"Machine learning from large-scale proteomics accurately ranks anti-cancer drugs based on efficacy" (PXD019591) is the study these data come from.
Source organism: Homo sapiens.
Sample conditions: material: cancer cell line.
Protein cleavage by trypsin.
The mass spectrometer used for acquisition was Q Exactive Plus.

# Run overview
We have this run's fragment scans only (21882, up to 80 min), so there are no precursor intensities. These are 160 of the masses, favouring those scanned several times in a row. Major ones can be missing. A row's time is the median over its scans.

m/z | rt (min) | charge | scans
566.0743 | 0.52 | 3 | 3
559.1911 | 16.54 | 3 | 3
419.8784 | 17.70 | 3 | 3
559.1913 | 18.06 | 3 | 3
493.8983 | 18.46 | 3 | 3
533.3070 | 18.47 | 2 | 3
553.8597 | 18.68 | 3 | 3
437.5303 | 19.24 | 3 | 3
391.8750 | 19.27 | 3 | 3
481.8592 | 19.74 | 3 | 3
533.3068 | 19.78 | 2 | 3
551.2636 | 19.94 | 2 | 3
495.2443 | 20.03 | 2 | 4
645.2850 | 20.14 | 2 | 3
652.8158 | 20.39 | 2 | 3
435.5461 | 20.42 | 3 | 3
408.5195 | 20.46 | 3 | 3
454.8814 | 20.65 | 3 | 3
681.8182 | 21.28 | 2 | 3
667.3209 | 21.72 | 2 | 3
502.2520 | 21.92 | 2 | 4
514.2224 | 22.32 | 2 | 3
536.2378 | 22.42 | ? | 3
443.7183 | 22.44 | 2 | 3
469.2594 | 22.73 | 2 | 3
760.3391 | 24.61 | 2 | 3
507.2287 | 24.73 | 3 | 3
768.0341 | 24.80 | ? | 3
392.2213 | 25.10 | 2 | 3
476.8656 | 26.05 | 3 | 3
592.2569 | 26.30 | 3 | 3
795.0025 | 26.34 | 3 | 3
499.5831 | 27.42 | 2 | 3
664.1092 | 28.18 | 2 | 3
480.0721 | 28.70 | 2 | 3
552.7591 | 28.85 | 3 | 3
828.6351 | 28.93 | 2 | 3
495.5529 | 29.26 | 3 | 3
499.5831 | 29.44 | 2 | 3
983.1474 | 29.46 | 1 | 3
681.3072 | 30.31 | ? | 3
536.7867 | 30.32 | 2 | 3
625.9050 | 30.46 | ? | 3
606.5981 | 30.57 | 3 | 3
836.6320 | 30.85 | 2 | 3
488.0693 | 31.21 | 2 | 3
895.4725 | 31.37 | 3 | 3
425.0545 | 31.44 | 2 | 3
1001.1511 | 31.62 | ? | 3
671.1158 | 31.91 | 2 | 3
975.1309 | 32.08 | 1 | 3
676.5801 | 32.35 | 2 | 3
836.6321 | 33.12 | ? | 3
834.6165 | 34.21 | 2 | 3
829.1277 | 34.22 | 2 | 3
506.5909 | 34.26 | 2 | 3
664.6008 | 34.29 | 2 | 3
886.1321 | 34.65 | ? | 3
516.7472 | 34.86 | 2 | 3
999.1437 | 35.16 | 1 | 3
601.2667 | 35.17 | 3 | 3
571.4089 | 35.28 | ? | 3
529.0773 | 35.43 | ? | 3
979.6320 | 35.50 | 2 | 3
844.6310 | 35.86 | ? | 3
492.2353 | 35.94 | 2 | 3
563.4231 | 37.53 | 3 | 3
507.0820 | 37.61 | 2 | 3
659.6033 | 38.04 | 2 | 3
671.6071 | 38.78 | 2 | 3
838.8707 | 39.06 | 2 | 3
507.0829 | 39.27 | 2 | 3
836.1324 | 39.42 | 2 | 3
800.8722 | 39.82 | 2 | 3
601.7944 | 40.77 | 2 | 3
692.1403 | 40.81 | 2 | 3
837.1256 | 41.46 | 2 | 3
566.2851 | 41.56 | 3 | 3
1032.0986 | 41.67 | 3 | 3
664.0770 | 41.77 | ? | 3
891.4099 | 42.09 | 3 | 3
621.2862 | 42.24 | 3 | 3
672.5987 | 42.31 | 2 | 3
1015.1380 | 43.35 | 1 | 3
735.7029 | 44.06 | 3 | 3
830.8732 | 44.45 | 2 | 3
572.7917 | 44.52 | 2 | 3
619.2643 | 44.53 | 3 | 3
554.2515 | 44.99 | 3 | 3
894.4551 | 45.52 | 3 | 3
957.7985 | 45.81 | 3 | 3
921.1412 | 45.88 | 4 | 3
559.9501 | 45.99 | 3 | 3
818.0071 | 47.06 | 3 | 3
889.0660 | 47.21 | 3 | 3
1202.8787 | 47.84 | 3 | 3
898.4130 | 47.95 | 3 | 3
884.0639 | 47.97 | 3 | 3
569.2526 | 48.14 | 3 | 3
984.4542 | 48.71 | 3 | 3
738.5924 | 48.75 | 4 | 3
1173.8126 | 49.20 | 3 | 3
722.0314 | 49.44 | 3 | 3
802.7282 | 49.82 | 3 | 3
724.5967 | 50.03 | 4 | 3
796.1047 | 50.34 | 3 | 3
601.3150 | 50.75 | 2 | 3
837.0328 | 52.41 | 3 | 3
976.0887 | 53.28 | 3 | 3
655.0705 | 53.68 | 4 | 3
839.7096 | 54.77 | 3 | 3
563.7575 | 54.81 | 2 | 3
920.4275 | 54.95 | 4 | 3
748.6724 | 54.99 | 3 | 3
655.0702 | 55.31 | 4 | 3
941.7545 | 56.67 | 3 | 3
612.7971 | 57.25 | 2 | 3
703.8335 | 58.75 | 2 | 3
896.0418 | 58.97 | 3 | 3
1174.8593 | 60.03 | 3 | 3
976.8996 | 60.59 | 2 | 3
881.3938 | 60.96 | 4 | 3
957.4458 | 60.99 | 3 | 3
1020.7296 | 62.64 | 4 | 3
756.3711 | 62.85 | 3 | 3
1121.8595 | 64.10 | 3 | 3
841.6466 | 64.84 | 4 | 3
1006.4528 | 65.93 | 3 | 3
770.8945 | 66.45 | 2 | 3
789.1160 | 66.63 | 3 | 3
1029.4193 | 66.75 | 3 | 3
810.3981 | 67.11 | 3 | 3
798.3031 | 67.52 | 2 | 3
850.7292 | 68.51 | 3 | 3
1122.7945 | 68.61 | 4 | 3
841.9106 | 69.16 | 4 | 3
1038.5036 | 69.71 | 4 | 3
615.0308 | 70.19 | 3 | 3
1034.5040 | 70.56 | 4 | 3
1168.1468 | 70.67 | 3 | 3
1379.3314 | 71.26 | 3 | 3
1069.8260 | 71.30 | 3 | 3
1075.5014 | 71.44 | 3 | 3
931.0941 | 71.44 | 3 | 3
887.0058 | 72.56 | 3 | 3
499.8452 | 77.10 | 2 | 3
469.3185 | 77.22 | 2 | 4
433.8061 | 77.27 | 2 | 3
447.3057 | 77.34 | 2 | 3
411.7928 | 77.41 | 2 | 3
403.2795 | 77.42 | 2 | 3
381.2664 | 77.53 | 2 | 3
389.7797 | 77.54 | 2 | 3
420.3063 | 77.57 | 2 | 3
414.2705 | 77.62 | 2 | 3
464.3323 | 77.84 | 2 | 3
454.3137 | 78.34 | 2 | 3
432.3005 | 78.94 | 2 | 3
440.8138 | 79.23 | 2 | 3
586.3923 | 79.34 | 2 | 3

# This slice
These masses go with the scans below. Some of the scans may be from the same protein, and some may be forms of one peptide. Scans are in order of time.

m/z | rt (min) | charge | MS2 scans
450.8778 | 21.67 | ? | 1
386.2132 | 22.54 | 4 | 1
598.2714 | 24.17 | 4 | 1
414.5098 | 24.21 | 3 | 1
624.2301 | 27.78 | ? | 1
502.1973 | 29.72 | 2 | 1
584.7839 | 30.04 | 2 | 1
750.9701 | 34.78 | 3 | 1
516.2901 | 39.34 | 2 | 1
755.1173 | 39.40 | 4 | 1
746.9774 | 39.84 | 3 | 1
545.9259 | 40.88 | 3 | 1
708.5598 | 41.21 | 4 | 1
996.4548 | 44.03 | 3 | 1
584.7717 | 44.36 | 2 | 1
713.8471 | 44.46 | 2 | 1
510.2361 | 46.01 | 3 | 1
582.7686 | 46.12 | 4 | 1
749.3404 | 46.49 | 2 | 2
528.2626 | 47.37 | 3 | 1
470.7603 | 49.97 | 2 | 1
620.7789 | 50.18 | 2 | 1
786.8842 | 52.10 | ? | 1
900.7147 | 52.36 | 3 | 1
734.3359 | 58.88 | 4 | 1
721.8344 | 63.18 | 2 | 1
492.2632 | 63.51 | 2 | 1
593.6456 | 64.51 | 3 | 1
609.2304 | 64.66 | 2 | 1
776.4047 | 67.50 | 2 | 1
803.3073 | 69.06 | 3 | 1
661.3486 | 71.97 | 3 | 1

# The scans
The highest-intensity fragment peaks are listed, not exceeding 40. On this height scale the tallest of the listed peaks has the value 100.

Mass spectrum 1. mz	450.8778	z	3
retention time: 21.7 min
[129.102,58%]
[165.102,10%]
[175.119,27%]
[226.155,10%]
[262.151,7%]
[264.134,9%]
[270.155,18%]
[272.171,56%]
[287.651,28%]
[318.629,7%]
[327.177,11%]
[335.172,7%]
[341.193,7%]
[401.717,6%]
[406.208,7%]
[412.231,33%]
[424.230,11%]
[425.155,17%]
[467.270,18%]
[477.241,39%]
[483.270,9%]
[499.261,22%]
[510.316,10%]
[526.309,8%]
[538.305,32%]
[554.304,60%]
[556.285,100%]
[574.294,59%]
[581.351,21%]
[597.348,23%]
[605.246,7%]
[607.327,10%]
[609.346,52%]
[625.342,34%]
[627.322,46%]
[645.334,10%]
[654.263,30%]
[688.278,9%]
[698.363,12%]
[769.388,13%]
Peaks accounted for:
ion	m/z
y1	175.119
y2	262.151
y4	477.241
y5	574.294
y5^2+	287.651
y6	645.334
b3	425.155
y5-H2O	556.285
y6-H2O	627.322
y8-H2O^2+	406.208
b3-H3PO4	327.177
b4-H3PO4	424.230
b6-H2O	688.278
Candidate: S(+79.97)RTPPSAPSQSR (0.45) or SRT(+79.97)PPSAPSQSR (0.45) or SRTPPS(+79.97)APSQSR (0.05)
Too few site-determining ions to place the modification firmly.

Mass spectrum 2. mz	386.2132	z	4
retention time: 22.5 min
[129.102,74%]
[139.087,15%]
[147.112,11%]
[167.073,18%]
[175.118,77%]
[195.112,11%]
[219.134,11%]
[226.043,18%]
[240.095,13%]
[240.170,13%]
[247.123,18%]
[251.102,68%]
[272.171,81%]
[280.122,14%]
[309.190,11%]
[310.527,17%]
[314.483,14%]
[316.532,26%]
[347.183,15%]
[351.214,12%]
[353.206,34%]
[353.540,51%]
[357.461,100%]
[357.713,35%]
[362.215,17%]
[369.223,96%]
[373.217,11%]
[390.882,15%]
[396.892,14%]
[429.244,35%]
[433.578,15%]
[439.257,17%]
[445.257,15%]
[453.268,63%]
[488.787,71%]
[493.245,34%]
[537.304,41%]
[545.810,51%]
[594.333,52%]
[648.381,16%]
Peaks accounted for:
ion	m/z
y1	175.118
y2	272.171
y3	369.223
b2^2+	129.102
y3-H2O	351.214
y6-H3PO4	648.381
y8-H3PO4^2+	453.268
y8-H2O^2+	493.245
y9-H3PO4^2+	488.787
y10-H3PO4^2+	545.810
y11-H3PO4^2+	594.333
b2-NH3	240.170
int. PP	195.112
Candidate: KKPNATRPVT(+79.97)PPR (0.95)

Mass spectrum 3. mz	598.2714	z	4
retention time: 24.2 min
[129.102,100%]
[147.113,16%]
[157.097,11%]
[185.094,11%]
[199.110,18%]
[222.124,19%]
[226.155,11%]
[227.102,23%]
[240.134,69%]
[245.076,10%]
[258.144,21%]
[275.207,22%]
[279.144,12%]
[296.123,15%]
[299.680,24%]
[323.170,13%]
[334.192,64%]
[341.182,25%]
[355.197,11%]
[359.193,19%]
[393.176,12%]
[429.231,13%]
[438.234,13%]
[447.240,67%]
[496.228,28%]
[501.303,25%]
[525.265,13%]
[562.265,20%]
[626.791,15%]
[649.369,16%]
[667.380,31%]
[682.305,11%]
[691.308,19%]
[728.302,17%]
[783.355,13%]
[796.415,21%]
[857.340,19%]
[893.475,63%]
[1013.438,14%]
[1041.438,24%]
Peaks accounted for: nothing assigned
Candidate: none found

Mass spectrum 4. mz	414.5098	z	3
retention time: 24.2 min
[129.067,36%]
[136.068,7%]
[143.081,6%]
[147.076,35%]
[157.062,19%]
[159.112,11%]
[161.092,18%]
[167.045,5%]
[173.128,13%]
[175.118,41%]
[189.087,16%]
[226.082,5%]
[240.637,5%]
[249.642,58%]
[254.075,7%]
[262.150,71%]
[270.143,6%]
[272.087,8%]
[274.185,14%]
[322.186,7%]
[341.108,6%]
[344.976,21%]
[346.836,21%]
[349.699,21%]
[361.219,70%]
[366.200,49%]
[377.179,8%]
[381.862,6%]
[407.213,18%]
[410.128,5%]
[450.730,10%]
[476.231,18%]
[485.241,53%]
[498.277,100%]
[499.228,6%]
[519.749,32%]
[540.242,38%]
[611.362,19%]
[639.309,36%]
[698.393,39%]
Peaks accounted for:
ion	m/z
y1	175.118
y2	274.185
y3	361.219
y4	498.277
y4^2+	249.642
y5	611.362
y6	698.393
y6^2+	349.699
y7^2+	407.213
y8^2+	450.730
y4-H2O^2+	240.637
y9-H3PO4^2+	485.241
b2-H2O	157.062
a2	147.076
Candidate: SSS(+79.97)SDSIHSVR (0.65) or S(+79.97)SSSDSIHSVR (0.15) or SS(+79.97)SSDSIHSVR (0.10) or SSSS(+79.97)DSIHSVR (0.05)
Too few site-determining ions to place the modification firmly.

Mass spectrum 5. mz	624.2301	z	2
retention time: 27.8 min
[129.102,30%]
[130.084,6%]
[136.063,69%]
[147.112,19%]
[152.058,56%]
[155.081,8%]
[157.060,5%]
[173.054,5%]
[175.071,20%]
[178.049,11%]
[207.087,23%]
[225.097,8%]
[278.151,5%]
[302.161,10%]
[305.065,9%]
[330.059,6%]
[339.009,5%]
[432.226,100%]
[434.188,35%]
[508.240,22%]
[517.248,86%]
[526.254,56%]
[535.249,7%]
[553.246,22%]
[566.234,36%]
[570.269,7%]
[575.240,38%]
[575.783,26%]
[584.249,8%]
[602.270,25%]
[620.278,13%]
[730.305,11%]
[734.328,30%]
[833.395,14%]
Peaks accounted for:
ion	m/z
y1	147.112
y2	278.151
y4	432.226
b2	305.065
y1-H2O	129.102
y1-NH3	130.084
b2-H3PO4	207.087
prec-H3PO4^2+	575.240
Candidate: HS(+79.97)LSGSS(+79.97)PGMK (0.45) or HS(+79.97)LS(+79.97)GSSPGMK (0.25) or HS(+79.97)LSGS(+79.97)SPGMK (0.10) or HSLS(+79.97)GSS(+79.97)PGMK (0.05)
Too few site-determining ions to place the modification firmly.

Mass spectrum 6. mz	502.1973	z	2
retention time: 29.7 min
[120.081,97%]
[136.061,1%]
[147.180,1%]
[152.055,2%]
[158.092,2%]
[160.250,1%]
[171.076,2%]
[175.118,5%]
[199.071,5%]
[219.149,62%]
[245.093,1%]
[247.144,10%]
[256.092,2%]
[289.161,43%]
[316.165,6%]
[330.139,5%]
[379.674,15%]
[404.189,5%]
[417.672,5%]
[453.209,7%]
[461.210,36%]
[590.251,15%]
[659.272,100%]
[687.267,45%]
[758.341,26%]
Peaks accounted for:
ion	m/z
y1	175.118
y3	289.161
y4	404.189
y5	461.210
y6	590.251
b2	247.144
y1-NH3	158.092
y7-H3PO4	659.272
y7-H3PO4^2+	330.139
y8-H3PO4	758.341
y8-H3PO4^2+	379.674
b3-H3PO4	316.165
a2	219.149
prec-H3PO4^2+	453.209
imm(F)	120.081
Candidate: FVS(+79.97)EGDGGR (0.99)

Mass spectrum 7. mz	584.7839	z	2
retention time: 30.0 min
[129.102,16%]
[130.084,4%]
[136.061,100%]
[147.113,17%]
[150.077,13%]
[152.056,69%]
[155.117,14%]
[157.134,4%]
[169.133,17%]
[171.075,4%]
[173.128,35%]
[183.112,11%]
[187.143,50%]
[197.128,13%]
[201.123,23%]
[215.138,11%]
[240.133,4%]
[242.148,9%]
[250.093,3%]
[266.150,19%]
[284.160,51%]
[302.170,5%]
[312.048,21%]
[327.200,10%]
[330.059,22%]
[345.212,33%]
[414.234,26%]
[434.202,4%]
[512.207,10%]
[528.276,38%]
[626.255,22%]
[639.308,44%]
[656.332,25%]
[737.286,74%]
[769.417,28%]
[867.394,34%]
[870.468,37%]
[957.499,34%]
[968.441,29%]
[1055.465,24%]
Peaks accounted for:
ion	m/z
y1	147.113
y3	345.212
y4	512.207
y5	626.255
y7	867.394
y7^2+	434.202
y8	968.441
y9	1055.465
b2	201.123
b3	302.170
y1-H2O	129.102
y1-NH3	130.084
y3-H2O	327.200
y4-H3PO4	414.234
y5-H3PO4	528.276
y6-H3PO4	656.332
y6-NH3	737.286
y7-H3PO4	769.417
y8-H3PO4	870.468
y9-H3PO4	957.499
b2-H2O	183.112
b3-H2O	284.160
a2	173.128
int. TI-CO	187.143
int. TI-H2O	197.128
int. TI	215.138
int. IQ	242.148
Candidate: LSTIQNS(+79.97)PTK (0.98)

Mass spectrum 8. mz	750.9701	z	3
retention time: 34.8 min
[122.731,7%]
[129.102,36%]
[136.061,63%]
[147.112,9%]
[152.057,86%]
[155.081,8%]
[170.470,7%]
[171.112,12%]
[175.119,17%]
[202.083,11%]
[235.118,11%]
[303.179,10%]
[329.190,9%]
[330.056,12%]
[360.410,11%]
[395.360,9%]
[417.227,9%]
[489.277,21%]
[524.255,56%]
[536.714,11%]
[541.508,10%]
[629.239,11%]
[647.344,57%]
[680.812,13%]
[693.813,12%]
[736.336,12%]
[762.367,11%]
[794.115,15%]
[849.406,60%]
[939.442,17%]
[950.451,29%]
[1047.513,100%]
Peaks accounted for:
ion	m/z
y1	175.119
y2	303.179
y4	489.277
y6	647.344
y7	762.367
y8	849.406
y9	950.451
y10	1047.513
y10^2+	524.255
int. SN	202.083
Candidate: M(+15.99)S(+79.97)PMGTASGSNSPTSDSASVQR (0.35) or MS(+79.97)PM(+15.99)GTASGSNSPTSDSASVQR (0.30) or M(+15.99)SPMGTASGSNS(+79.97)PTSDSASVQR (0.05) or M(+15.99)SPMGTAS(+79.97)GSNSPTSDSASVQR (0.05)
Too few site-determining ions to place the modification firmly.

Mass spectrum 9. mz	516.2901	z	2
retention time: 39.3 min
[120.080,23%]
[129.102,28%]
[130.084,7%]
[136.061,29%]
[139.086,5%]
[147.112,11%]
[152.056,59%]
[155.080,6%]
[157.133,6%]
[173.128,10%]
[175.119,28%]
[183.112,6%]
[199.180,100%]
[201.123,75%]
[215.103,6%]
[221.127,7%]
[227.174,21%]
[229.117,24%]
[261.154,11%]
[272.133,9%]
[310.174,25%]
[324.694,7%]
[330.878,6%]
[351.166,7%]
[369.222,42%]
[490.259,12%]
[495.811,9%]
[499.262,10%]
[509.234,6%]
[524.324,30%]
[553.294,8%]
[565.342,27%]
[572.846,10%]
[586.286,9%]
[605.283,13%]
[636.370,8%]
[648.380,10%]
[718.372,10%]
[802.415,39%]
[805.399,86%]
Peaks accounted for: nothing assigned
Candidate: not identified

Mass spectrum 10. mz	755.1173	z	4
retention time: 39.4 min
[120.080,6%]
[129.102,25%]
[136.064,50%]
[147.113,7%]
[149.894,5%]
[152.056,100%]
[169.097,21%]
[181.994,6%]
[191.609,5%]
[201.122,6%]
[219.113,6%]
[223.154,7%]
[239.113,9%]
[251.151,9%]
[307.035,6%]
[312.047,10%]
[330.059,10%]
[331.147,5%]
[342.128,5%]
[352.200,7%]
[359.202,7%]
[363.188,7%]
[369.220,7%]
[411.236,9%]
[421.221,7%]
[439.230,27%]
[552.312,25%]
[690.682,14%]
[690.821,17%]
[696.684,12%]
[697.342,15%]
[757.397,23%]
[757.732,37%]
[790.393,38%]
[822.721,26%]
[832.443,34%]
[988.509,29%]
Peaks accounted for:
ion	m/z
y1	147.113
y3	363.188
y8	832.443
y12^2+	690.821
y21^3+	822.721
b2	201.122
b4	439.230
b5	552.312
y1-H2O	129.102
b4-H2O	421.221
a4	411.236
int. THI	352.200
Candidate: VTTHIPQT(+79.97)PVRPETPNRT(+79.97)PSATLSEK (0.50) or VTTHIPQTPVRPET(+79.97)PNRT(+79.97)PSATLSEK (0.20) or VTTHIPQT(+79.97)PVRPET(+79.97)PNRTPSATLSEK (0.10)
Too few site-determining ions to place the modification firmly.

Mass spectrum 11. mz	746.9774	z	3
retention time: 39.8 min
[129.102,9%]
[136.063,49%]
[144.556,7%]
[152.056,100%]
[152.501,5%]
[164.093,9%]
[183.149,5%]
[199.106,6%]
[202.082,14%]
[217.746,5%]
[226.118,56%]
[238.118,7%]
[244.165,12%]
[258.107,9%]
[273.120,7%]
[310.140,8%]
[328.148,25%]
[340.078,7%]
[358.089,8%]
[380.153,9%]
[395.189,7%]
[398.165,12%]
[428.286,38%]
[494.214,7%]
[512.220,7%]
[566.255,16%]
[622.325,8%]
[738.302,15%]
Peaks accounted for:
ion	m/z
y2	244.165
y4	512.220
y6	738.302
b3	258.107
y1-H2O	129.102
b5-H3PO4	398.165
b7-H3PO4	566.255
Candidate: EGAAS(+79.97)PAPETPQPTSPETS(+79.97)PK (0.50) or EGAASPAPETPQPTS(+79.97)PETS(+79.97)PK (0.10) or EGAAS(+79.97)PAPETPQPTSPET(+79.97)SPK (0.10) or EGAASPAPET(+79.97)PQPTSPETS(+79.97)PK (0.05)
Too few site-determining ions to place the modification firmly.

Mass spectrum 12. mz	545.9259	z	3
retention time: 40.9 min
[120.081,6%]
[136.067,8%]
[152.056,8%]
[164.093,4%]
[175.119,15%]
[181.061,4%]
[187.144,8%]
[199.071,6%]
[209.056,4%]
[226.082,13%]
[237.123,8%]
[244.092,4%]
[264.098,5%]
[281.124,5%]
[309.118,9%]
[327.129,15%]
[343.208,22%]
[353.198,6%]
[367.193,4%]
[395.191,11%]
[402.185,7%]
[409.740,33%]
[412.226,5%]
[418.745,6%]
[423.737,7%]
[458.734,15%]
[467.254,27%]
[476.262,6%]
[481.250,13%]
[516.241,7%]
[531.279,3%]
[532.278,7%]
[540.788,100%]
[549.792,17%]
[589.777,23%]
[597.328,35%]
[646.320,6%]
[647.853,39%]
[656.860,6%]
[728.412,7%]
Peaks accounted for:
ion	m/z
y1	175.119
y3	343.208
y6^2+	402.185
y8^2+	516.241
y9^2+	589.777
y10^2+	646.320
b2	244.092
y4-H3PO4	412.226
y6-H3PO4^2+	353.198
y7-H3PO4^2+	409.740
y8-H3PO4^2+	467.254
y9-H3PO4^2+	540.788
y10-H3PO4^2+	597.328
y11-H3PO4^2+	647.853
b2-H2O	226.082
b3-H2O	327.129
imm(F)	120.081
Candidate: ENTLFDIHRS(+79.97)PAR (0.99)

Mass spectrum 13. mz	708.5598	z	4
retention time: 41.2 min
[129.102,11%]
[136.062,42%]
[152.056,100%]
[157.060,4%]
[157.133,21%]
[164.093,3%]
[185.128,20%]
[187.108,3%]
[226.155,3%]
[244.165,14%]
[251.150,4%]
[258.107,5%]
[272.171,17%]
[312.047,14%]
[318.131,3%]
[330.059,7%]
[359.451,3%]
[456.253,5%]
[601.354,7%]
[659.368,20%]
Peaks accounted for:
ion	m/z
y2	244.165
y5^2+	318.131
b2	185.128
y1-H2O	129.102
y2-H2O	226.155
a2	157.133
Candidate: LATSSASSQSHTFISSVESEC(+57.02)HSS(+79.97)PK (0.35) or LATSSASSQSHTFISSVESEC(+57.02)HS(+79.97)SPK (0.05)
Too few site-determining ions to place the modification firmly.

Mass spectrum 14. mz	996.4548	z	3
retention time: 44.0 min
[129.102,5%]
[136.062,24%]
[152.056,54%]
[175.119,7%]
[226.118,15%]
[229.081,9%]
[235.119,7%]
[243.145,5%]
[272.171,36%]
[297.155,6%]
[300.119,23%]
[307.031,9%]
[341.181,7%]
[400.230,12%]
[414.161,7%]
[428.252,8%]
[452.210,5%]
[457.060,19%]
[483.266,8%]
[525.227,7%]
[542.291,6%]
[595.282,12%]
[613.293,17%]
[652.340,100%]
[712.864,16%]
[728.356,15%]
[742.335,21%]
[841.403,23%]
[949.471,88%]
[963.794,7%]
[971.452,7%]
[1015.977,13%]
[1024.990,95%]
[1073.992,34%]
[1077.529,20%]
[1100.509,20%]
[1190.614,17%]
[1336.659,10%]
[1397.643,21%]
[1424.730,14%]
Peaks accounted for:
ion	m/z
y1	175.119
y2	272.171
y6	652.340
y9	949.471
y10	1077.529
y11	1190.614
y13	1424.730
y13^2+	712.864
b2	229.081
b3	300.119
b4	414.161
b6	613.293
b7	742.335
b8	841.403
y21-H3PO4^2+	1024.990
b5-NH3	525.227
b6-H2O	595.282
prec-H3PO4^3+	963.794
int. QP	226.118
int. PH	235.119
int. NK	243.145
int. QPA	297.155
int. KAEV	428.252
Candidate: (+42.01)-ADANKAEVPGATGGDS(+79.97)PHLQPAEPPGEPR (0.80) or (+42.01)-ADANKAEVPGAT(+79.97)GGDSPHLQPAEPPGEPR (0.10)
Too few site-determining ions to place the modification firmly.

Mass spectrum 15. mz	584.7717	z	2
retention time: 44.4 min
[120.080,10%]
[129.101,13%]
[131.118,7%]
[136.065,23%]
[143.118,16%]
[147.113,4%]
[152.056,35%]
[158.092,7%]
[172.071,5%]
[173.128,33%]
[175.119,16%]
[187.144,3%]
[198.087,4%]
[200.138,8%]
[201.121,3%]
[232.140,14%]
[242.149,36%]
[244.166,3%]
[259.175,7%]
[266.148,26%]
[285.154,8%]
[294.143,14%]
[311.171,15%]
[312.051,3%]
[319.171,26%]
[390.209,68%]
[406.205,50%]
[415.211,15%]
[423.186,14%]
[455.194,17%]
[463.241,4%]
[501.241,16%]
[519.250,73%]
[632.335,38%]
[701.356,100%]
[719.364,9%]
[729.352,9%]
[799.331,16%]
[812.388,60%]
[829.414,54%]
Peaks accounted for:
ion	m/z
y1	175.119
y2	232.140
y3	319.171
y4	390.209
y5	519.250
y6	632.335
y7	799.331
b3	242.149
y1-NH3	158.092
y5-H2O	501.241
y7-H3PO4	701.356
y8-H3PO4	829.414
y8-H3PO4^2+	415.211
y8-H2O^2+	455.194
Candidate: AGLQS(+79.97)LEASGR (0.99)

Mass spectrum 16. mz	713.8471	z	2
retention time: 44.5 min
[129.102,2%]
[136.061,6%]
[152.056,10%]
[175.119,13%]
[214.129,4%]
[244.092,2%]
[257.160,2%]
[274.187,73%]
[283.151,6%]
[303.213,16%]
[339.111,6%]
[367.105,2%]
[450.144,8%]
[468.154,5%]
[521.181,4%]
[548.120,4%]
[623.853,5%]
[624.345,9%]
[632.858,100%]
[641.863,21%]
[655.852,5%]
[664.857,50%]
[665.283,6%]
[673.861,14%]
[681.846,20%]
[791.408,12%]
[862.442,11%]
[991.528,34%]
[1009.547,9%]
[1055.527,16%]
Peaks accounted for:
ion	m/z
y1	175.119
y2	274.187
b2	214.129
b6	665.283
y2-NH3	257.160
b3-H3PO4	283.151
b10-H3PO4	1055.527
prec-H3PO4^2+	664.857
prec-CH4SO^2+	681.846
Candidate: RGS(+79.97)NVALM(+15.99)LDVR (0.90)

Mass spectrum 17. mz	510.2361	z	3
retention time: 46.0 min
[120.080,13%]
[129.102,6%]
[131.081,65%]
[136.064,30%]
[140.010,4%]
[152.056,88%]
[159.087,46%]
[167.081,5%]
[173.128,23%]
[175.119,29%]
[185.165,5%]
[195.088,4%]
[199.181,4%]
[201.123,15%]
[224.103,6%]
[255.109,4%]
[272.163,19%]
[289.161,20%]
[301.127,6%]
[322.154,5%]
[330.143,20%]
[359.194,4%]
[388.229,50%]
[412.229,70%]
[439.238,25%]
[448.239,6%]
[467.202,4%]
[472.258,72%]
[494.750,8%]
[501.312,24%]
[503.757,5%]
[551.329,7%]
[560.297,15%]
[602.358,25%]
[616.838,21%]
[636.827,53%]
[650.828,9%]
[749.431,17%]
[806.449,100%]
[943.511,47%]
Peaks accounted for:
ion	m/z
y1	175.119
y2	289.161
y3	388.229
y4	501.312
y5	602.358
y6	749.431
y7	806.449
y8	943.511
y8^2+	472.258
y11-H3PO4^2+	636.827
a2	131.081
int. HG	195.088
int. YH	301.127
imm(F)	120.080
Candidate: SAS(+79.97)PYHGFTIVNR (0.98)

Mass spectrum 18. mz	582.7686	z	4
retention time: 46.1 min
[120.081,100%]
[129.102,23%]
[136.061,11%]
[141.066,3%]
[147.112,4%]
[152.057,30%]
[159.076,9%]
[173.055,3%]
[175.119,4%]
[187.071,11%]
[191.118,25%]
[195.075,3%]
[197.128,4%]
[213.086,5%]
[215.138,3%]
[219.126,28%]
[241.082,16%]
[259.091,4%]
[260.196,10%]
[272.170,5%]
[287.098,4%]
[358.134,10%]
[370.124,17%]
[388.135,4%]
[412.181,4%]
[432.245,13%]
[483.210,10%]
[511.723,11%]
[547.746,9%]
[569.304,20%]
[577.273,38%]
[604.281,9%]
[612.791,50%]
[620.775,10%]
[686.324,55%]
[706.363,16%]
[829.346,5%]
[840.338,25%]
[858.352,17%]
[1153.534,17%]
Peaks accounted for:
ion	m/z
y2	260.196
y4	432.245
y5	569.304
y6	706.363
y10	1153.534
y10^2+	577.273
y11^2+	612.791
y12^2+	686.324
b2	259.091
b3	388.135
b8	858.352
y11-NH3^2+	604.281
b2-H2O	241.082
b3-H2O	370.124
b4-H2O	483.210
b8-H2O	840.338
int. GE-CO	159.076
int. GD	173.055
int. GE	187.071
int. GDN	287.098
int. GDNA	358.134
imm(F)	120.081
Candidate: EEELGDNAVFAGENFHHGDKL (0.99)

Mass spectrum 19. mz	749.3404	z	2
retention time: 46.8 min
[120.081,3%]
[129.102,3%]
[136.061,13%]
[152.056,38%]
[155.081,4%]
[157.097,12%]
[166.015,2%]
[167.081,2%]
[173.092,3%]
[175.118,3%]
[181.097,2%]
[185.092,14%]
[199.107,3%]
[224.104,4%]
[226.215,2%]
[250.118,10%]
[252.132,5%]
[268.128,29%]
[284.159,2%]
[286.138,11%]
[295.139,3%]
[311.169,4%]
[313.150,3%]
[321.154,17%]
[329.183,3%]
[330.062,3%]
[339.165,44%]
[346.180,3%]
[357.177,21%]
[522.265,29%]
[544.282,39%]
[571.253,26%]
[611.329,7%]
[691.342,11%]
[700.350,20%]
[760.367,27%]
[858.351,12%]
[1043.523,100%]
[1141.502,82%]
Peaks accounted for:
ion	m/z
y1	175.118
y3	346.180
y5	544.282
y7	858.351
y10	1141.502
y10^2+	571.253
b2	185.092
b3	286.138
b4	357.177
y7-H3PO4	760.367
y10-H3PO4	1043.523
y10-H3PO4^2+	522.265
b2-H2O	167.081
b3-H2O	268.128
b4-H2O	339.165
a2	157.097
a4	329.183
prec-H3PO4^2+	700.350
int. TA-H2O	155.081
int. TA	173.092
int. PT-H2O	181.097
int. PT	199.107
int. PSV	284.159
imm(F)	120.081
Candidate: SPTAPSVFS(+79.97)PTGNR (0.98)

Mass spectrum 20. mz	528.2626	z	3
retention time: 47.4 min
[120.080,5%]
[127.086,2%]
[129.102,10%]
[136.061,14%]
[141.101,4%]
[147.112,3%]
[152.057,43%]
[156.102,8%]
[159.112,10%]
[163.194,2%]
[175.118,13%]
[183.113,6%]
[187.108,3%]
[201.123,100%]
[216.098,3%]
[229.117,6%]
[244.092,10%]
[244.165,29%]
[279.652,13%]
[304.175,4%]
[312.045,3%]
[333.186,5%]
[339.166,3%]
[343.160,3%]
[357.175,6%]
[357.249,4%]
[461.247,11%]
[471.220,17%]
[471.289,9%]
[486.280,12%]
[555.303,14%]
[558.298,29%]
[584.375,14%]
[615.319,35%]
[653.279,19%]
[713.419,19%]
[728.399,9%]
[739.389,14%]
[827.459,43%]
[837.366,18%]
Peaks accounted for:
ion	m/z
y1	175.118
y3	333.186
y4	461.247
y5	558.298
y5^2+	279.652
y6	615.319
y7	728.399
b2	304.175
b4-H3PO4	486.280
b5-H2O	653.279
b7-H2O	837.366
imm(F)	120.080
Candidate: RFS(+79.97)LSPSLGPQASR (0.70) or RFSLS(+79.97)PSLGPQASR (0.25)
Too few site-determining ions to place the modification firmly.

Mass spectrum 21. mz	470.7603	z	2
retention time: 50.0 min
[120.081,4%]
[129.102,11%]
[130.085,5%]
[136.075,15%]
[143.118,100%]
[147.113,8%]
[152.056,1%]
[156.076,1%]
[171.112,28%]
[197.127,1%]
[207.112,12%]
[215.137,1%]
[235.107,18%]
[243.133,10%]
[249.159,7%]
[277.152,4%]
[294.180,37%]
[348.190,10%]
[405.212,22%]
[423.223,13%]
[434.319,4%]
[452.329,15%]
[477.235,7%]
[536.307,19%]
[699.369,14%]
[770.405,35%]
Peaks accounted for:
ion	m/z
y1	147.113
y2	294.180
y3	423.223
y4	536.307
y5	699.369
y6	770.405
b2	171.112
b4	405.212
y1-H2O	129.102
y1-NH3	130.085
y2-NH3	277.152
a2	143.118
int. AY-CO	207.112
int. IE-CO	215.137
int. AY	235.107
int. IE	243.133
int. IAY	348.190
int. AYIE	477.235
imm(F)	120.081
imm(Y)	136.075
Candidate: GIAYIEFK (0.99)

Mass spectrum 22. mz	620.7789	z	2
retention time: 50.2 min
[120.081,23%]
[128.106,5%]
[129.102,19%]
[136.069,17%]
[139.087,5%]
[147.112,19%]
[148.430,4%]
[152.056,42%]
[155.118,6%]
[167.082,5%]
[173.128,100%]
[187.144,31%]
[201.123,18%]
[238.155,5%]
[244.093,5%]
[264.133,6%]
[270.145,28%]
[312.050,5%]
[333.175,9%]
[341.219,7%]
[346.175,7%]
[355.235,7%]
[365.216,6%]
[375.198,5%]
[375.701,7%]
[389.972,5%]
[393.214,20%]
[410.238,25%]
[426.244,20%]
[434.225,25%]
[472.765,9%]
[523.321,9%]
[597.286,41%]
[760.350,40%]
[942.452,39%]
Peaks accounted for:
ion	m/z
y1	147.112
y3	333.175
y4	434.225
y5	597.286
y6	760.350
b2	201.123
y1-H2O	129.102
y8-H3PO4	942.452
b3-H3PO4	270.145
a2	173.128
Candidate: SIS(+79.97)LYYTGEK (0.99)

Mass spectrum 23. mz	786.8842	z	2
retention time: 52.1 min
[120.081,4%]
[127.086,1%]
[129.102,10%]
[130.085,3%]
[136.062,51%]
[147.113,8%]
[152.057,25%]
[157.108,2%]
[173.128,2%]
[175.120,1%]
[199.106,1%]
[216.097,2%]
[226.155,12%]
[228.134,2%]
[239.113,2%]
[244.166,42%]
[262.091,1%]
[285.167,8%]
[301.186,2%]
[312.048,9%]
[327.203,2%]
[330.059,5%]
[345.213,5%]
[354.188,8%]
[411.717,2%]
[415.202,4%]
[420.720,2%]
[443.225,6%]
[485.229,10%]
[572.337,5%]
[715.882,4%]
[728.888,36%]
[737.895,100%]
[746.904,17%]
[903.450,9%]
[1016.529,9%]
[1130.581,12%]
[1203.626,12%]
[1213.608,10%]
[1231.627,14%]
Peaks accounted for:
ion	m/z
y1	147.113
y2	244.166
y3	345.213
y5	572.337
b2	285.167
y1-H2O	129.102
y1-NH3	130.085
y2-H2O	226.155
y3-H2O	327.203
b3-H3PO4	354.188
b4-H3PO4	485.229
b8-H3PO4	903.450
b9-H3PO4	1016.529
b10-H3PO4	1130.581
b11-H3PO4	1231.627
prec-H3PO4^2+	737.895
int. TP	199.106
int. NT	216.097
int. LN	228.134
imm(F)	120.081
Candidate: RQS(+79.97)MAFSILNTPK (0.90) or RQSMAFS(+79.97)ILNTPK (0.10)
Too few site-determining ions to place the modification firmly.

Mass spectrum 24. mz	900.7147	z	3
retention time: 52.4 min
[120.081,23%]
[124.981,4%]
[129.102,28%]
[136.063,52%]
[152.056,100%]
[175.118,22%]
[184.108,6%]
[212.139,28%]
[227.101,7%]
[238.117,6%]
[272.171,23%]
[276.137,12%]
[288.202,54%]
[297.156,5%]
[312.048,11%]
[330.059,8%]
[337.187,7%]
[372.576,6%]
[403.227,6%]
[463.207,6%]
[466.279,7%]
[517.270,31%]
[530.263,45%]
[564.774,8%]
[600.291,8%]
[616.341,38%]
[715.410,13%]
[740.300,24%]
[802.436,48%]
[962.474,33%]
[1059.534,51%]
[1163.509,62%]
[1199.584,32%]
Peaks accounted for:
ion	m/z
y1	175.118
y2	288.202
y3	403.227
y4	517.270
y5	616.341
y6	715.410
y7	802.436
y8	962.474
y9	1059.534
y9^2+	530.263
b2	276.137
y10-H3PO4^2+	564.774
y11-H3PO4	1199.584
y11-H3PO4^2+	600.291
b2-CH4SO	212.139
int. PPAA	337.187
Candidate: M(+15.99)KPPAAC(+57.02)AGDMADAAS(+79.97)PC(+57.02)SVVNDLR (0.65) or MKPPAAC(+57.02)AGDM(+15.99)ADAAS(+79.97)PC(+57.02)SVVNDLR (0.35)
Too few site-determining ions to place the modification firmly.

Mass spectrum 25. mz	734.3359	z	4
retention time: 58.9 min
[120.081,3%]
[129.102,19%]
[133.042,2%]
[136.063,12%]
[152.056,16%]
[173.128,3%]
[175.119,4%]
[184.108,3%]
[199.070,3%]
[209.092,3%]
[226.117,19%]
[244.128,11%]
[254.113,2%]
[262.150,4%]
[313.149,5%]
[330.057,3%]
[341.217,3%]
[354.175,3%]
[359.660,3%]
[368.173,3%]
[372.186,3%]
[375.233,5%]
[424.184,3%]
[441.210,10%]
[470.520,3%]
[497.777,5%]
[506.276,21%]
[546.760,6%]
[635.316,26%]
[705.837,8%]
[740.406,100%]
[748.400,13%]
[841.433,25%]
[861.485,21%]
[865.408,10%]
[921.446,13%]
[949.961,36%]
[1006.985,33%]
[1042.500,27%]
Peaks accounted for:
ion	m/z
y1	175.119
y2	262.150
y3	375.233
y4	506.276
y5	635.316
y6	748.400
y7	861.485
y12^2+	740.406
y14^2+	841.433
y15^2+	921.446
y16^2+	949.961
y17^2+	1006.985
y18^2+	1042.500
b2	244.128
b3	372.186
b2-H2O	226.117
b3-H2O	354.175
b4-H3PO4	441.210
b6-H3PO4^2+	313.149
imm(C(cam))	133.042
Candidate: DKQS(+79.97)PSQANGC(+57.02)SDHRPIDILEMLSR (0.90) or DKQSPS(+79.97)QANGC(+57.02)SDHRPIDILEMLSR (0.05)
Too few site-determining ions to place the modification firmly.

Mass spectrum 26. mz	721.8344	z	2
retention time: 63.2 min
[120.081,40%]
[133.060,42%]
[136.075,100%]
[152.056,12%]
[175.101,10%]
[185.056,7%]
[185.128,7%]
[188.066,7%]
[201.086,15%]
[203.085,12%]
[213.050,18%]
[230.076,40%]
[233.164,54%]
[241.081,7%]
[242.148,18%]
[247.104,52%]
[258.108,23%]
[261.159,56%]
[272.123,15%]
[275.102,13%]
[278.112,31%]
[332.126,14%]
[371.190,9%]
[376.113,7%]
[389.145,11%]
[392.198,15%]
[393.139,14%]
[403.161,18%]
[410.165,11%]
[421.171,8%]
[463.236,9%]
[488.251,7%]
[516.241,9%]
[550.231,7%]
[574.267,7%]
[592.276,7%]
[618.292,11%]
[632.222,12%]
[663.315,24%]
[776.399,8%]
Peaks accounted for:
ion	m/z
y1	133.060
y2	247.104
y3	410.165
b2	261.159
b3	392.198
b4	463.236
b5	592.276
b6	663.315
b7	776.399
y2-NH3	230.076
y3-NH3	393.139
b5-H2O	574.267
a2	233.164
int. AL	185.128
int. AQ(+0.98)	201.086
int. MA	203.085
int. LQ	242.148
int. QE	258.108
int. AQ(+0.98)A	272.123
int. YN	278.112
int. MAQ(+0.98)	332.126
int. LQE	371.190
int. MAQ(+0.98)A	403.161
int. QEY	421.171
imm(F)	120.081
imm(Y)	136.075
Candidate: LFMAQ(+0.98)ALQEYNN (0.99)

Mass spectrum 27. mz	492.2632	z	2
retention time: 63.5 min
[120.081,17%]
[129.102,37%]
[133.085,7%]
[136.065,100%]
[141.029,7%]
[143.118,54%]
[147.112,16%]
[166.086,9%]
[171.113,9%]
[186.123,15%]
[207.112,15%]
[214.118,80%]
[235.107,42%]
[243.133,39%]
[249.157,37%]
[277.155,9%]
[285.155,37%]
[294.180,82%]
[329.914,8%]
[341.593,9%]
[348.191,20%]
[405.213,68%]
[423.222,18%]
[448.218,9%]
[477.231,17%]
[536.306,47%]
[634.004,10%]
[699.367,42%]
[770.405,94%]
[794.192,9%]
Against scan 21, this peptide measures about 43.01 Da heavier. The peaks in common include scan 21's y1, y2, y3, y4, y5 and y6. Moved by the same mass: that scan's b2 to 214.118, b4 to 448.218.
Peaks accounted for:
ion	m/z
y1	147.112
y2	294.180
y3	423.222
y4	536.306
y5	699.367
y6	770.405
b2	214.118
b3	285.155
b4	448.218
y1-H2O	129.102
y2-NH3	277.155
y3-H2O	405.213
a2	186.123
int. AY-CO	207.112
int. AY	235.107
int. IE	243.133
int. IAY	348.191
int. AYIE	477.231
imm(F)	120.081
Candidate: (+43.01)-GIAYIEFK (0.85)

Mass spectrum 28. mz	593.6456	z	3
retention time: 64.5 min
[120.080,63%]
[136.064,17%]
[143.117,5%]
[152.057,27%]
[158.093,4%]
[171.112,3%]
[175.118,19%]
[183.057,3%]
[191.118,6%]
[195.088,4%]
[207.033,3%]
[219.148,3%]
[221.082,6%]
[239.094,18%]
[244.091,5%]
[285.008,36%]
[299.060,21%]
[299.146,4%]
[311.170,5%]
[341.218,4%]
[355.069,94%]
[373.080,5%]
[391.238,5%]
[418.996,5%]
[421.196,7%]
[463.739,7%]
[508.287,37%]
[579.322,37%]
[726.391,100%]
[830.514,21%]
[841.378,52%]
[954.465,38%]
Peaks accounted for:
ion	m/z
y1	175.118
y4	508.287
y5	579.322
y6	726.391
b8	841.378
b8^2+	421.196
b9	954.465
y1-NH3	158.093
int. HG	195.088
imm(F)	120.080
Candidate: FGVEHGVDIVFASFVR (0.90)

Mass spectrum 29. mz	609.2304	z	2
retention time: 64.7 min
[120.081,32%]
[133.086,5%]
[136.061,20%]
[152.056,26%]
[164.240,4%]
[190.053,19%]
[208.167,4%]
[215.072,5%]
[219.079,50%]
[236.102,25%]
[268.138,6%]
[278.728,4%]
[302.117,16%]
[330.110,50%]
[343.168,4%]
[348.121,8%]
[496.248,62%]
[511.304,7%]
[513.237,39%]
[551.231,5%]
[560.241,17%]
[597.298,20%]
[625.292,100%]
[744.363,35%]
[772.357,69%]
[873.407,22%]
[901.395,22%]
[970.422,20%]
Peaks accounted for:
ion	m/z
b2	268.138
b4	496.248
b5	625.292
b6	772.357
b7	901.395
y2-H3PO4	219.079
y3-H3PO4	348.121
b8-H3PO4	970.422
a5	597.298
a6	744.363
a7	873.407
prec-H3PO4^2+	560.241
imm(F)	120.081
Candidate: (-17.03)-QRIDEFES(+79.97)M (0.99)

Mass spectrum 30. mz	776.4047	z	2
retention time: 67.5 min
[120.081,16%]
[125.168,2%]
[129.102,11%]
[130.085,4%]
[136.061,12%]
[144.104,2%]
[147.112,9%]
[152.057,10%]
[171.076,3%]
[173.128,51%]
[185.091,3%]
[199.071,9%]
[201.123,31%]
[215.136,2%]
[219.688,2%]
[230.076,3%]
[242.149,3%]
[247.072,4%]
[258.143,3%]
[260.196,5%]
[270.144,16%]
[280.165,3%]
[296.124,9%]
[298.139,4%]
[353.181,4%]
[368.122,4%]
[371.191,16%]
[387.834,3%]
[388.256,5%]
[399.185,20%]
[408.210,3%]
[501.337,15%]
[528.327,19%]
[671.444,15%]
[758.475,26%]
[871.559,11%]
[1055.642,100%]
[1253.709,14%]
Peaks accounted for:
ion	m/z
y1	147.112
y2	260.196
y3	388.256
y4	501.337
y6	671.444
y7	758.475
y8	871.559
y10	1055.642
y10^2+	528.327
b2	201.123
b3	368.122
y1-H2O	129.102
y1-NH3	130.085
y12-H3PO4	1253.709
b3-H3PO4	270.144
b4-H3PO4	399.185
a2	173.128
int. PS	185.091
int. LQ	242.149
int. LSG	258.143
Candidate: TVS(+79.97)EPSLSGLLQIK (0.99)

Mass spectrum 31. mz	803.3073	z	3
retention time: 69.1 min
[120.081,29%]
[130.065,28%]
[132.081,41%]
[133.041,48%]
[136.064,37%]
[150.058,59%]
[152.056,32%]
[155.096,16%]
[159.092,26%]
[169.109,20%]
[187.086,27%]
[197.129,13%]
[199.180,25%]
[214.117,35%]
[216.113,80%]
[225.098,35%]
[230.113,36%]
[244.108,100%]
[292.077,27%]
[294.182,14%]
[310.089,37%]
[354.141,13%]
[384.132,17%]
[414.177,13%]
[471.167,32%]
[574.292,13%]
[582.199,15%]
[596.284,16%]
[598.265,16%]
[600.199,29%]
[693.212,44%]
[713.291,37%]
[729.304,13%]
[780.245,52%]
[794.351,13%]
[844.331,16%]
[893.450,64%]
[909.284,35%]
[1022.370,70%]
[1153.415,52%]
Peaks accounted for:
ion	m/z
y1	150.058
y2	310.089
y5	693.212
y6	780.245
y7	909.284
y8	1022.370
y9	1153.415
b2	244.108
y2-H2O	292.077
b4-H2O	414.177
a2	216.113
int. NV	214.117
int. SH	225.098
int. ESH	354.141
int. HMD	384.132
int. SHMD	471.167
imm(C(cam))	133.041
imm(W)	159.092
Candidate: GWSTSENS(+79.97)LNVMLESHMDC(+57.02)M (0.45) or GWS(+79.97)TSENSLNVMLESHMDC(+57.02)M (0.20) or GWST(+79.97)SENSLNVMLESHMDC(+57.02)M (0.10) or GWSTS(+79.97)ENSLNVMLESHMDC(+57.02)M (0.10)
Too few site-determining ions to place the modification firmly.

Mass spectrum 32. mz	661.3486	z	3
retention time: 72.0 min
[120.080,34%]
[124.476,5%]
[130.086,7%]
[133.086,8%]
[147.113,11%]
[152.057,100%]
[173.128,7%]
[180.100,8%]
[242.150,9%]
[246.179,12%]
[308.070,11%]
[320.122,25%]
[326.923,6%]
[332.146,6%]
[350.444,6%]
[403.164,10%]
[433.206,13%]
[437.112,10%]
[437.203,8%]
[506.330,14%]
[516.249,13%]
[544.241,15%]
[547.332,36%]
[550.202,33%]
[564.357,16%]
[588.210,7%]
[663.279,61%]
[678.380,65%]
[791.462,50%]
Peaks accounted for:
ion	m/z
y1	147.113
y2	246.179
y4	506.330
y6	678.380
y7	791.462
b4	550.202
b5	663.279
y1-NH3	130.086
int. LQ	242.150
int. M(+15.99)C(+57.02)	308.070
int. GDF	320.122
int. C(+57.02)EI	403.164
int. IGDF	433.206
int. M(+15.99)C(+57.02)E	437.112
int. C(+57.02)EIL	516.249
imm(F)	120.080
Candidate: IM(+15.99)C(+57.02)EILSSLQIGDFLVK (0.90)

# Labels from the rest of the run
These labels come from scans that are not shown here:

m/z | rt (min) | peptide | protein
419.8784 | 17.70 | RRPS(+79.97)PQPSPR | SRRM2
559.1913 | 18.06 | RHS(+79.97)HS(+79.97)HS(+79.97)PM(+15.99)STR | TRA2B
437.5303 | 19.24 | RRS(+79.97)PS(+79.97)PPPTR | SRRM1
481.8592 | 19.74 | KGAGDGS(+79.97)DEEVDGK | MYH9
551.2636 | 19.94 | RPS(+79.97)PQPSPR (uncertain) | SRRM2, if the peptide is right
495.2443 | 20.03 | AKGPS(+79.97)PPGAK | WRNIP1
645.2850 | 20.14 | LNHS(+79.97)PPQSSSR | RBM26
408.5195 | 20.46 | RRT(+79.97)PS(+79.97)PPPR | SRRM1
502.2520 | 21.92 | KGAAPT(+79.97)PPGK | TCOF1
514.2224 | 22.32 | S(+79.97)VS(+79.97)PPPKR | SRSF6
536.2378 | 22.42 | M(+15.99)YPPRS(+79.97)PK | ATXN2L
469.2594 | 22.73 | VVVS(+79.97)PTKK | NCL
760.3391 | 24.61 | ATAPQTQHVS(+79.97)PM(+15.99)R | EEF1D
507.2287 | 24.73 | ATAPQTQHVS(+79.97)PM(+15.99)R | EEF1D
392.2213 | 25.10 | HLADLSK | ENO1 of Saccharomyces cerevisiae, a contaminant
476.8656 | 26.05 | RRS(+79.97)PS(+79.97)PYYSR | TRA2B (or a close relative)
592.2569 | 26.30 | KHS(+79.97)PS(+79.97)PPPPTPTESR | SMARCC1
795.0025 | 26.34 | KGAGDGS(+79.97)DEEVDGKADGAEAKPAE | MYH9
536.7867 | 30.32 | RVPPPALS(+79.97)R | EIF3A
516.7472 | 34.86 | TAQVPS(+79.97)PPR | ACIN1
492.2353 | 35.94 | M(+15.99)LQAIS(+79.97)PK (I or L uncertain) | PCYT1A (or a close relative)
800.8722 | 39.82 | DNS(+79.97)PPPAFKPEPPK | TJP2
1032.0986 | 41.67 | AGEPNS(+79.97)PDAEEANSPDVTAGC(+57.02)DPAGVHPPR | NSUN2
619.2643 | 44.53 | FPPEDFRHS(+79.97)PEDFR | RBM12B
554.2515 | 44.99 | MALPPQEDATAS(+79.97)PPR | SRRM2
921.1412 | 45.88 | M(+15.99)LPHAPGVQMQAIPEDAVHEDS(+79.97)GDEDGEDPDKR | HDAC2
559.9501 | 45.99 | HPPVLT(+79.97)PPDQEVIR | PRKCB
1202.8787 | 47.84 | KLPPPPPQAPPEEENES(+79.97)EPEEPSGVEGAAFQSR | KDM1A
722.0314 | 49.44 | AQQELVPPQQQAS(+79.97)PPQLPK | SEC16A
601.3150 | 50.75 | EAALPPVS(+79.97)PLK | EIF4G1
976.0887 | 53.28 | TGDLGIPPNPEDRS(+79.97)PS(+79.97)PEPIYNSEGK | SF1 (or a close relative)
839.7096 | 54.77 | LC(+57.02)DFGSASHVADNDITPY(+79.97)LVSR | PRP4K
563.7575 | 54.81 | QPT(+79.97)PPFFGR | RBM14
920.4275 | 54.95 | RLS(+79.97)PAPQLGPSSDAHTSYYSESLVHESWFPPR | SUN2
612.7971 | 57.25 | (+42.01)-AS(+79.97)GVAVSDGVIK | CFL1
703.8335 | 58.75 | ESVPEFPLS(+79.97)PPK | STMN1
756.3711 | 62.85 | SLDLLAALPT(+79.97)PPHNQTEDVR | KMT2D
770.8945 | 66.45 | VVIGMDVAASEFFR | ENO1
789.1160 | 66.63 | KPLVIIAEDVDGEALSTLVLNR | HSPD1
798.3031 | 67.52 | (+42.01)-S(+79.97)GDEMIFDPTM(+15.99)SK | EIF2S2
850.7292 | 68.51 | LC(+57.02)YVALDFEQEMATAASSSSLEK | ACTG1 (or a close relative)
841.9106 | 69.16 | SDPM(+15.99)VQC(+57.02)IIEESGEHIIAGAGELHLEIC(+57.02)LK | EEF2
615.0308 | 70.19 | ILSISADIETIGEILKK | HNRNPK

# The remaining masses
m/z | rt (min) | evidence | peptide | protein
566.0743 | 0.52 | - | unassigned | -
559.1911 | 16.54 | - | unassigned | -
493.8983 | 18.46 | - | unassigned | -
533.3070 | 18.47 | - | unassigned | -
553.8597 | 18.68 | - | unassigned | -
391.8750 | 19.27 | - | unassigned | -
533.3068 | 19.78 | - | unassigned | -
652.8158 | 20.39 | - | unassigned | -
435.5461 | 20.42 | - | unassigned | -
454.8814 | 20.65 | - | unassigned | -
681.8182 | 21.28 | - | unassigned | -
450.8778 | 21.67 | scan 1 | S(+79.97)RTPPSAPSQSR (site uncertain) | SRRM2
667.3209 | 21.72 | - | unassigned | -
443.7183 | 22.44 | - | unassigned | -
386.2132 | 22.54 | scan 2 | KKPNATRPVT(+79.97)PPR | PPP1CC
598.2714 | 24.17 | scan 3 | unassigned | -
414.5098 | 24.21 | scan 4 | SSS(+79.97)SDSIHSVR (site uncertain) | SSH1
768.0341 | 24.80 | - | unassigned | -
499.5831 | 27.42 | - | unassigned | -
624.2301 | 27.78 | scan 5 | HS(+79.97)LSGSS(+79.97)PGMK (site uncertain) | SRRM2
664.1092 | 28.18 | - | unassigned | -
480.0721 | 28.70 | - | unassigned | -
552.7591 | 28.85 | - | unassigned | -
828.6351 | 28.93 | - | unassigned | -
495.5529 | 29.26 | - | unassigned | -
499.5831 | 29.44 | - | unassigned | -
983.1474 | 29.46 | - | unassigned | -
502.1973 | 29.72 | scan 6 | FVS(+79.97)EGDGGR | PDCD4
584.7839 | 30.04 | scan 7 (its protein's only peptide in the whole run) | LSTIQNS(+79.97)PTK | SLX4IP (rests on one peptide)
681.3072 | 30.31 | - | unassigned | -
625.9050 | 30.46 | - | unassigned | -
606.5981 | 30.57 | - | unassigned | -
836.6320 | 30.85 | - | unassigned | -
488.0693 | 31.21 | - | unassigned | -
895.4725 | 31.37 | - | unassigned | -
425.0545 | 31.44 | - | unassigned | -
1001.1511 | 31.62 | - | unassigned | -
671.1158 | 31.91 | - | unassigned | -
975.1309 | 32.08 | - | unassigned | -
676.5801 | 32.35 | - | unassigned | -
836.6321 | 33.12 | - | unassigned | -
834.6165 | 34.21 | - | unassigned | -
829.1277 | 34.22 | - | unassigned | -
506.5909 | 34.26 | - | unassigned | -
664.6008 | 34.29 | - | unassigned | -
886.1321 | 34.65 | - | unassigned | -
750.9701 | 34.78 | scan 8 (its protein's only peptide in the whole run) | M(+15.99)S(+79.97)PMGTASGSNSPTSDSASVQR (only a guess) | ZFAND5, if the peptide is right (rests on one peptide)
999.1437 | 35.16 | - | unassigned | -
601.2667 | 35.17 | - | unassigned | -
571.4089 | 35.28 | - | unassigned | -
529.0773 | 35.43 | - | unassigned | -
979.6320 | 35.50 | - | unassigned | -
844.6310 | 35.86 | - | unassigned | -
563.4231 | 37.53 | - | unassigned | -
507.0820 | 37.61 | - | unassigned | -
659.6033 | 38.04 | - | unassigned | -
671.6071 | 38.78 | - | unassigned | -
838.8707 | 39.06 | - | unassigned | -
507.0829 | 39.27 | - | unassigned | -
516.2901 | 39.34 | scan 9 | unassigned | -
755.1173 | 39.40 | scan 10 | VTTHIPQT(+79.97)PVRPETPNRT(+79.97)PSATLSEK (site uncertain) | TAF3
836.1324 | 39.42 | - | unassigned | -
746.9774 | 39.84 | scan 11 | EGAAS(+79.97)PAPETPQPTSPETS(+79.97)PK (uncertain) | CCDC9, if the peptide is right
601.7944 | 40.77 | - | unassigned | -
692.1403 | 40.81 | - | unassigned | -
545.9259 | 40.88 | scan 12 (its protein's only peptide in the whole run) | ENTLFDIHRS(+79.97)PAR | ATAD2B (rests on one peptide)
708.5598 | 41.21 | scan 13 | LATSSASSQSHTFISSVESEC(+57.02)HSS(+79.97)PK (only a guess) | MASTL, if the peptide is right
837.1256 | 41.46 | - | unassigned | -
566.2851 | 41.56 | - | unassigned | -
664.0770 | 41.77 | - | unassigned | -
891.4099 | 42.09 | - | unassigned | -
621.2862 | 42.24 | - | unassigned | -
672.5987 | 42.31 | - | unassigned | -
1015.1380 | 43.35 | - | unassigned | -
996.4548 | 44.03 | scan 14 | (+42.01)-ADANKAEVPGATGGDS(+79.97)PHLQPAEPPGEPR (site uncertain) | MYEF2
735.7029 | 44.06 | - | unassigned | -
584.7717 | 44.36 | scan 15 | AGLQS(+79.97)LEASGR | TOM1
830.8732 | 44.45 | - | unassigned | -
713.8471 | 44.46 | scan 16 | RGS(+79.97)NVALM(+15.99)LDVR | PTPN7
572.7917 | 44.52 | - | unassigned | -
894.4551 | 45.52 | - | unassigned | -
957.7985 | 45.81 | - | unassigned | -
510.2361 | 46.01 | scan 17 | SAS(+79.97)PYHGFTIVNR | DCP1A
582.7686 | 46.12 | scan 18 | EEELGDNAVFAGENFHHGDKL | ENO1 of Saccharomyces cerevisiae, a contaminant
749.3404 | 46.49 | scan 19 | SPTAPSVFS(+79.97)PTGNR | NELFA
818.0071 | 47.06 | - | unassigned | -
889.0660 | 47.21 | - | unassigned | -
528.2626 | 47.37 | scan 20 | RFS(+79.97)LSPSLGPQASR (site uncertain) | FAM53C
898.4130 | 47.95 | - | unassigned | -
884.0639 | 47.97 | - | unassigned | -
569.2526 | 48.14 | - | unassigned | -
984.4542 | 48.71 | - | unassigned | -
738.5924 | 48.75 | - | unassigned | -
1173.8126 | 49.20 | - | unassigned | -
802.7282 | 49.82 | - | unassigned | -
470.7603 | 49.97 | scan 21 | GIAYIEFK | NCL
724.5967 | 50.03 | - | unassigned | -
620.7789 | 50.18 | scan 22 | SIS(+79.97)LYYTGEK | NCL
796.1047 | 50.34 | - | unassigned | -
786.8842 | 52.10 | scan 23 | RQS(+79.97)MAFSILNTPK (site uncertain) | NUMA1
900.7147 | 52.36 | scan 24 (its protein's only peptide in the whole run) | M(+15.99)KPPAAC(+57.02)AGDMADAAS(+79.97)PC(+57.02)SVVNDLR (site uncertain) | THOP1 (rests on one peptide)
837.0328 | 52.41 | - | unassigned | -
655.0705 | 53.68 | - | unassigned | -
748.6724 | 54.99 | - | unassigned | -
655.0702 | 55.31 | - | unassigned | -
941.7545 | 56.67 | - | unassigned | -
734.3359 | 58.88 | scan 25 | DKQS(+79.97)PSQANGC(+57.02)SDHRPIDILEMLSR (site uncertain) | DCP1A
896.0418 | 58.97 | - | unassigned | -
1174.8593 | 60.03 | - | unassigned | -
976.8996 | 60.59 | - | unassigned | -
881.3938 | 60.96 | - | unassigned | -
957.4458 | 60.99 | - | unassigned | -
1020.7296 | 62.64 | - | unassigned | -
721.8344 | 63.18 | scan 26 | LFMAQ(+0.98)ALQEYNN | EIF3H
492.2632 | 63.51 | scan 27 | (+43.01)-GIAYIEFK | NCL
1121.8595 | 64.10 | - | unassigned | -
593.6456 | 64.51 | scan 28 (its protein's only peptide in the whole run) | FGVEHGVDIVFASFVR | PKLR (rests on one peptide)
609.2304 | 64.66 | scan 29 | (-17.03)-QRIDEFES(+79.97)M | MSN (or a close relative)
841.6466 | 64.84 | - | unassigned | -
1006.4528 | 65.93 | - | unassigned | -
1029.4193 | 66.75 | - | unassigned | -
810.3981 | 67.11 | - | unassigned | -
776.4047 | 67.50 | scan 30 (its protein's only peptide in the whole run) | TVS(+79.97)EPSLSGLLQIK | TET2 (rests on one peptide)
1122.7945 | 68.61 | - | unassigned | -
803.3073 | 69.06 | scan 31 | GWSTSENS(+79.97)LNVMLESHMDC(+57.02)M (site uncertain) | ASF1A
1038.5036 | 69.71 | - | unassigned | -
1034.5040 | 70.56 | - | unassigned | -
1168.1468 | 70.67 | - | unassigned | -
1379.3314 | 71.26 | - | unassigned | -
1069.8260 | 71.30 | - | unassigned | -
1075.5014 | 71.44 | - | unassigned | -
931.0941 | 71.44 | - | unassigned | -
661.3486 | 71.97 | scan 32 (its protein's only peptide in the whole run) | IM(+15.99)C(+57.02)EILSSLQIGDFLVK | HARS1 (rests on one peptide)
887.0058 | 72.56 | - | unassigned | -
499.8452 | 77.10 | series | probably an ethoxylated polymer, one of a series with steps of C2H4O | -
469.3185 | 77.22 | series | probably an ethoxylated polymer, one of a series with steps of C2H4O | -
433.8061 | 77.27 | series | probably an ethoxylated polymer, one of a series with steps of C2H4O | -
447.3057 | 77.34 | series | probably an ethoxylated polymer, one of a series with steps of C2H4O | -
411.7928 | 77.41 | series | probably an ethoxylated polymer, one of a series with steps of C2H4O | -
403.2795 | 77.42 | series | probably an ethoxylated polymer, one of a series with steps of C2H4O | -
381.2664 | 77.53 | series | probably an ethoxylated polymer, one of a series with steps of C2H4O | -
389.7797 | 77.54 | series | probably an ethoxylated polymer, one of a series with steps of C2H4O | -
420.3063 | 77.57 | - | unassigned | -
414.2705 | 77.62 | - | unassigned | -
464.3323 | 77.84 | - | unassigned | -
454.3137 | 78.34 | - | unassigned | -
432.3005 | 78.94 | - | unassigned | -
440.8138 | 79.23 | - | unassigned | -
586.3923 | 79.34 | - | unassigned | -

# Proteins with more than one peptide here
- Scans 1 and 5: 2 peptides of Serine/arginine repetitive matrix protein 2 (SRRM2, Q9UQ35). These scans cover residues 1457-1467 and 2407-2418 of its 2752 residues.
- Scans 17 and 25: 2 peptides of mRNA-decapping enzyme 1A (DCP1A, Q9NPI6). These scans cover residues 60-72 and 139-163 of its 582 residues.
- Scans 21, 22 and 27: 2 peptides of Nucleolin (NCL, P19338). These scans cover residues 430-437 and 458-467 of its 710 residues.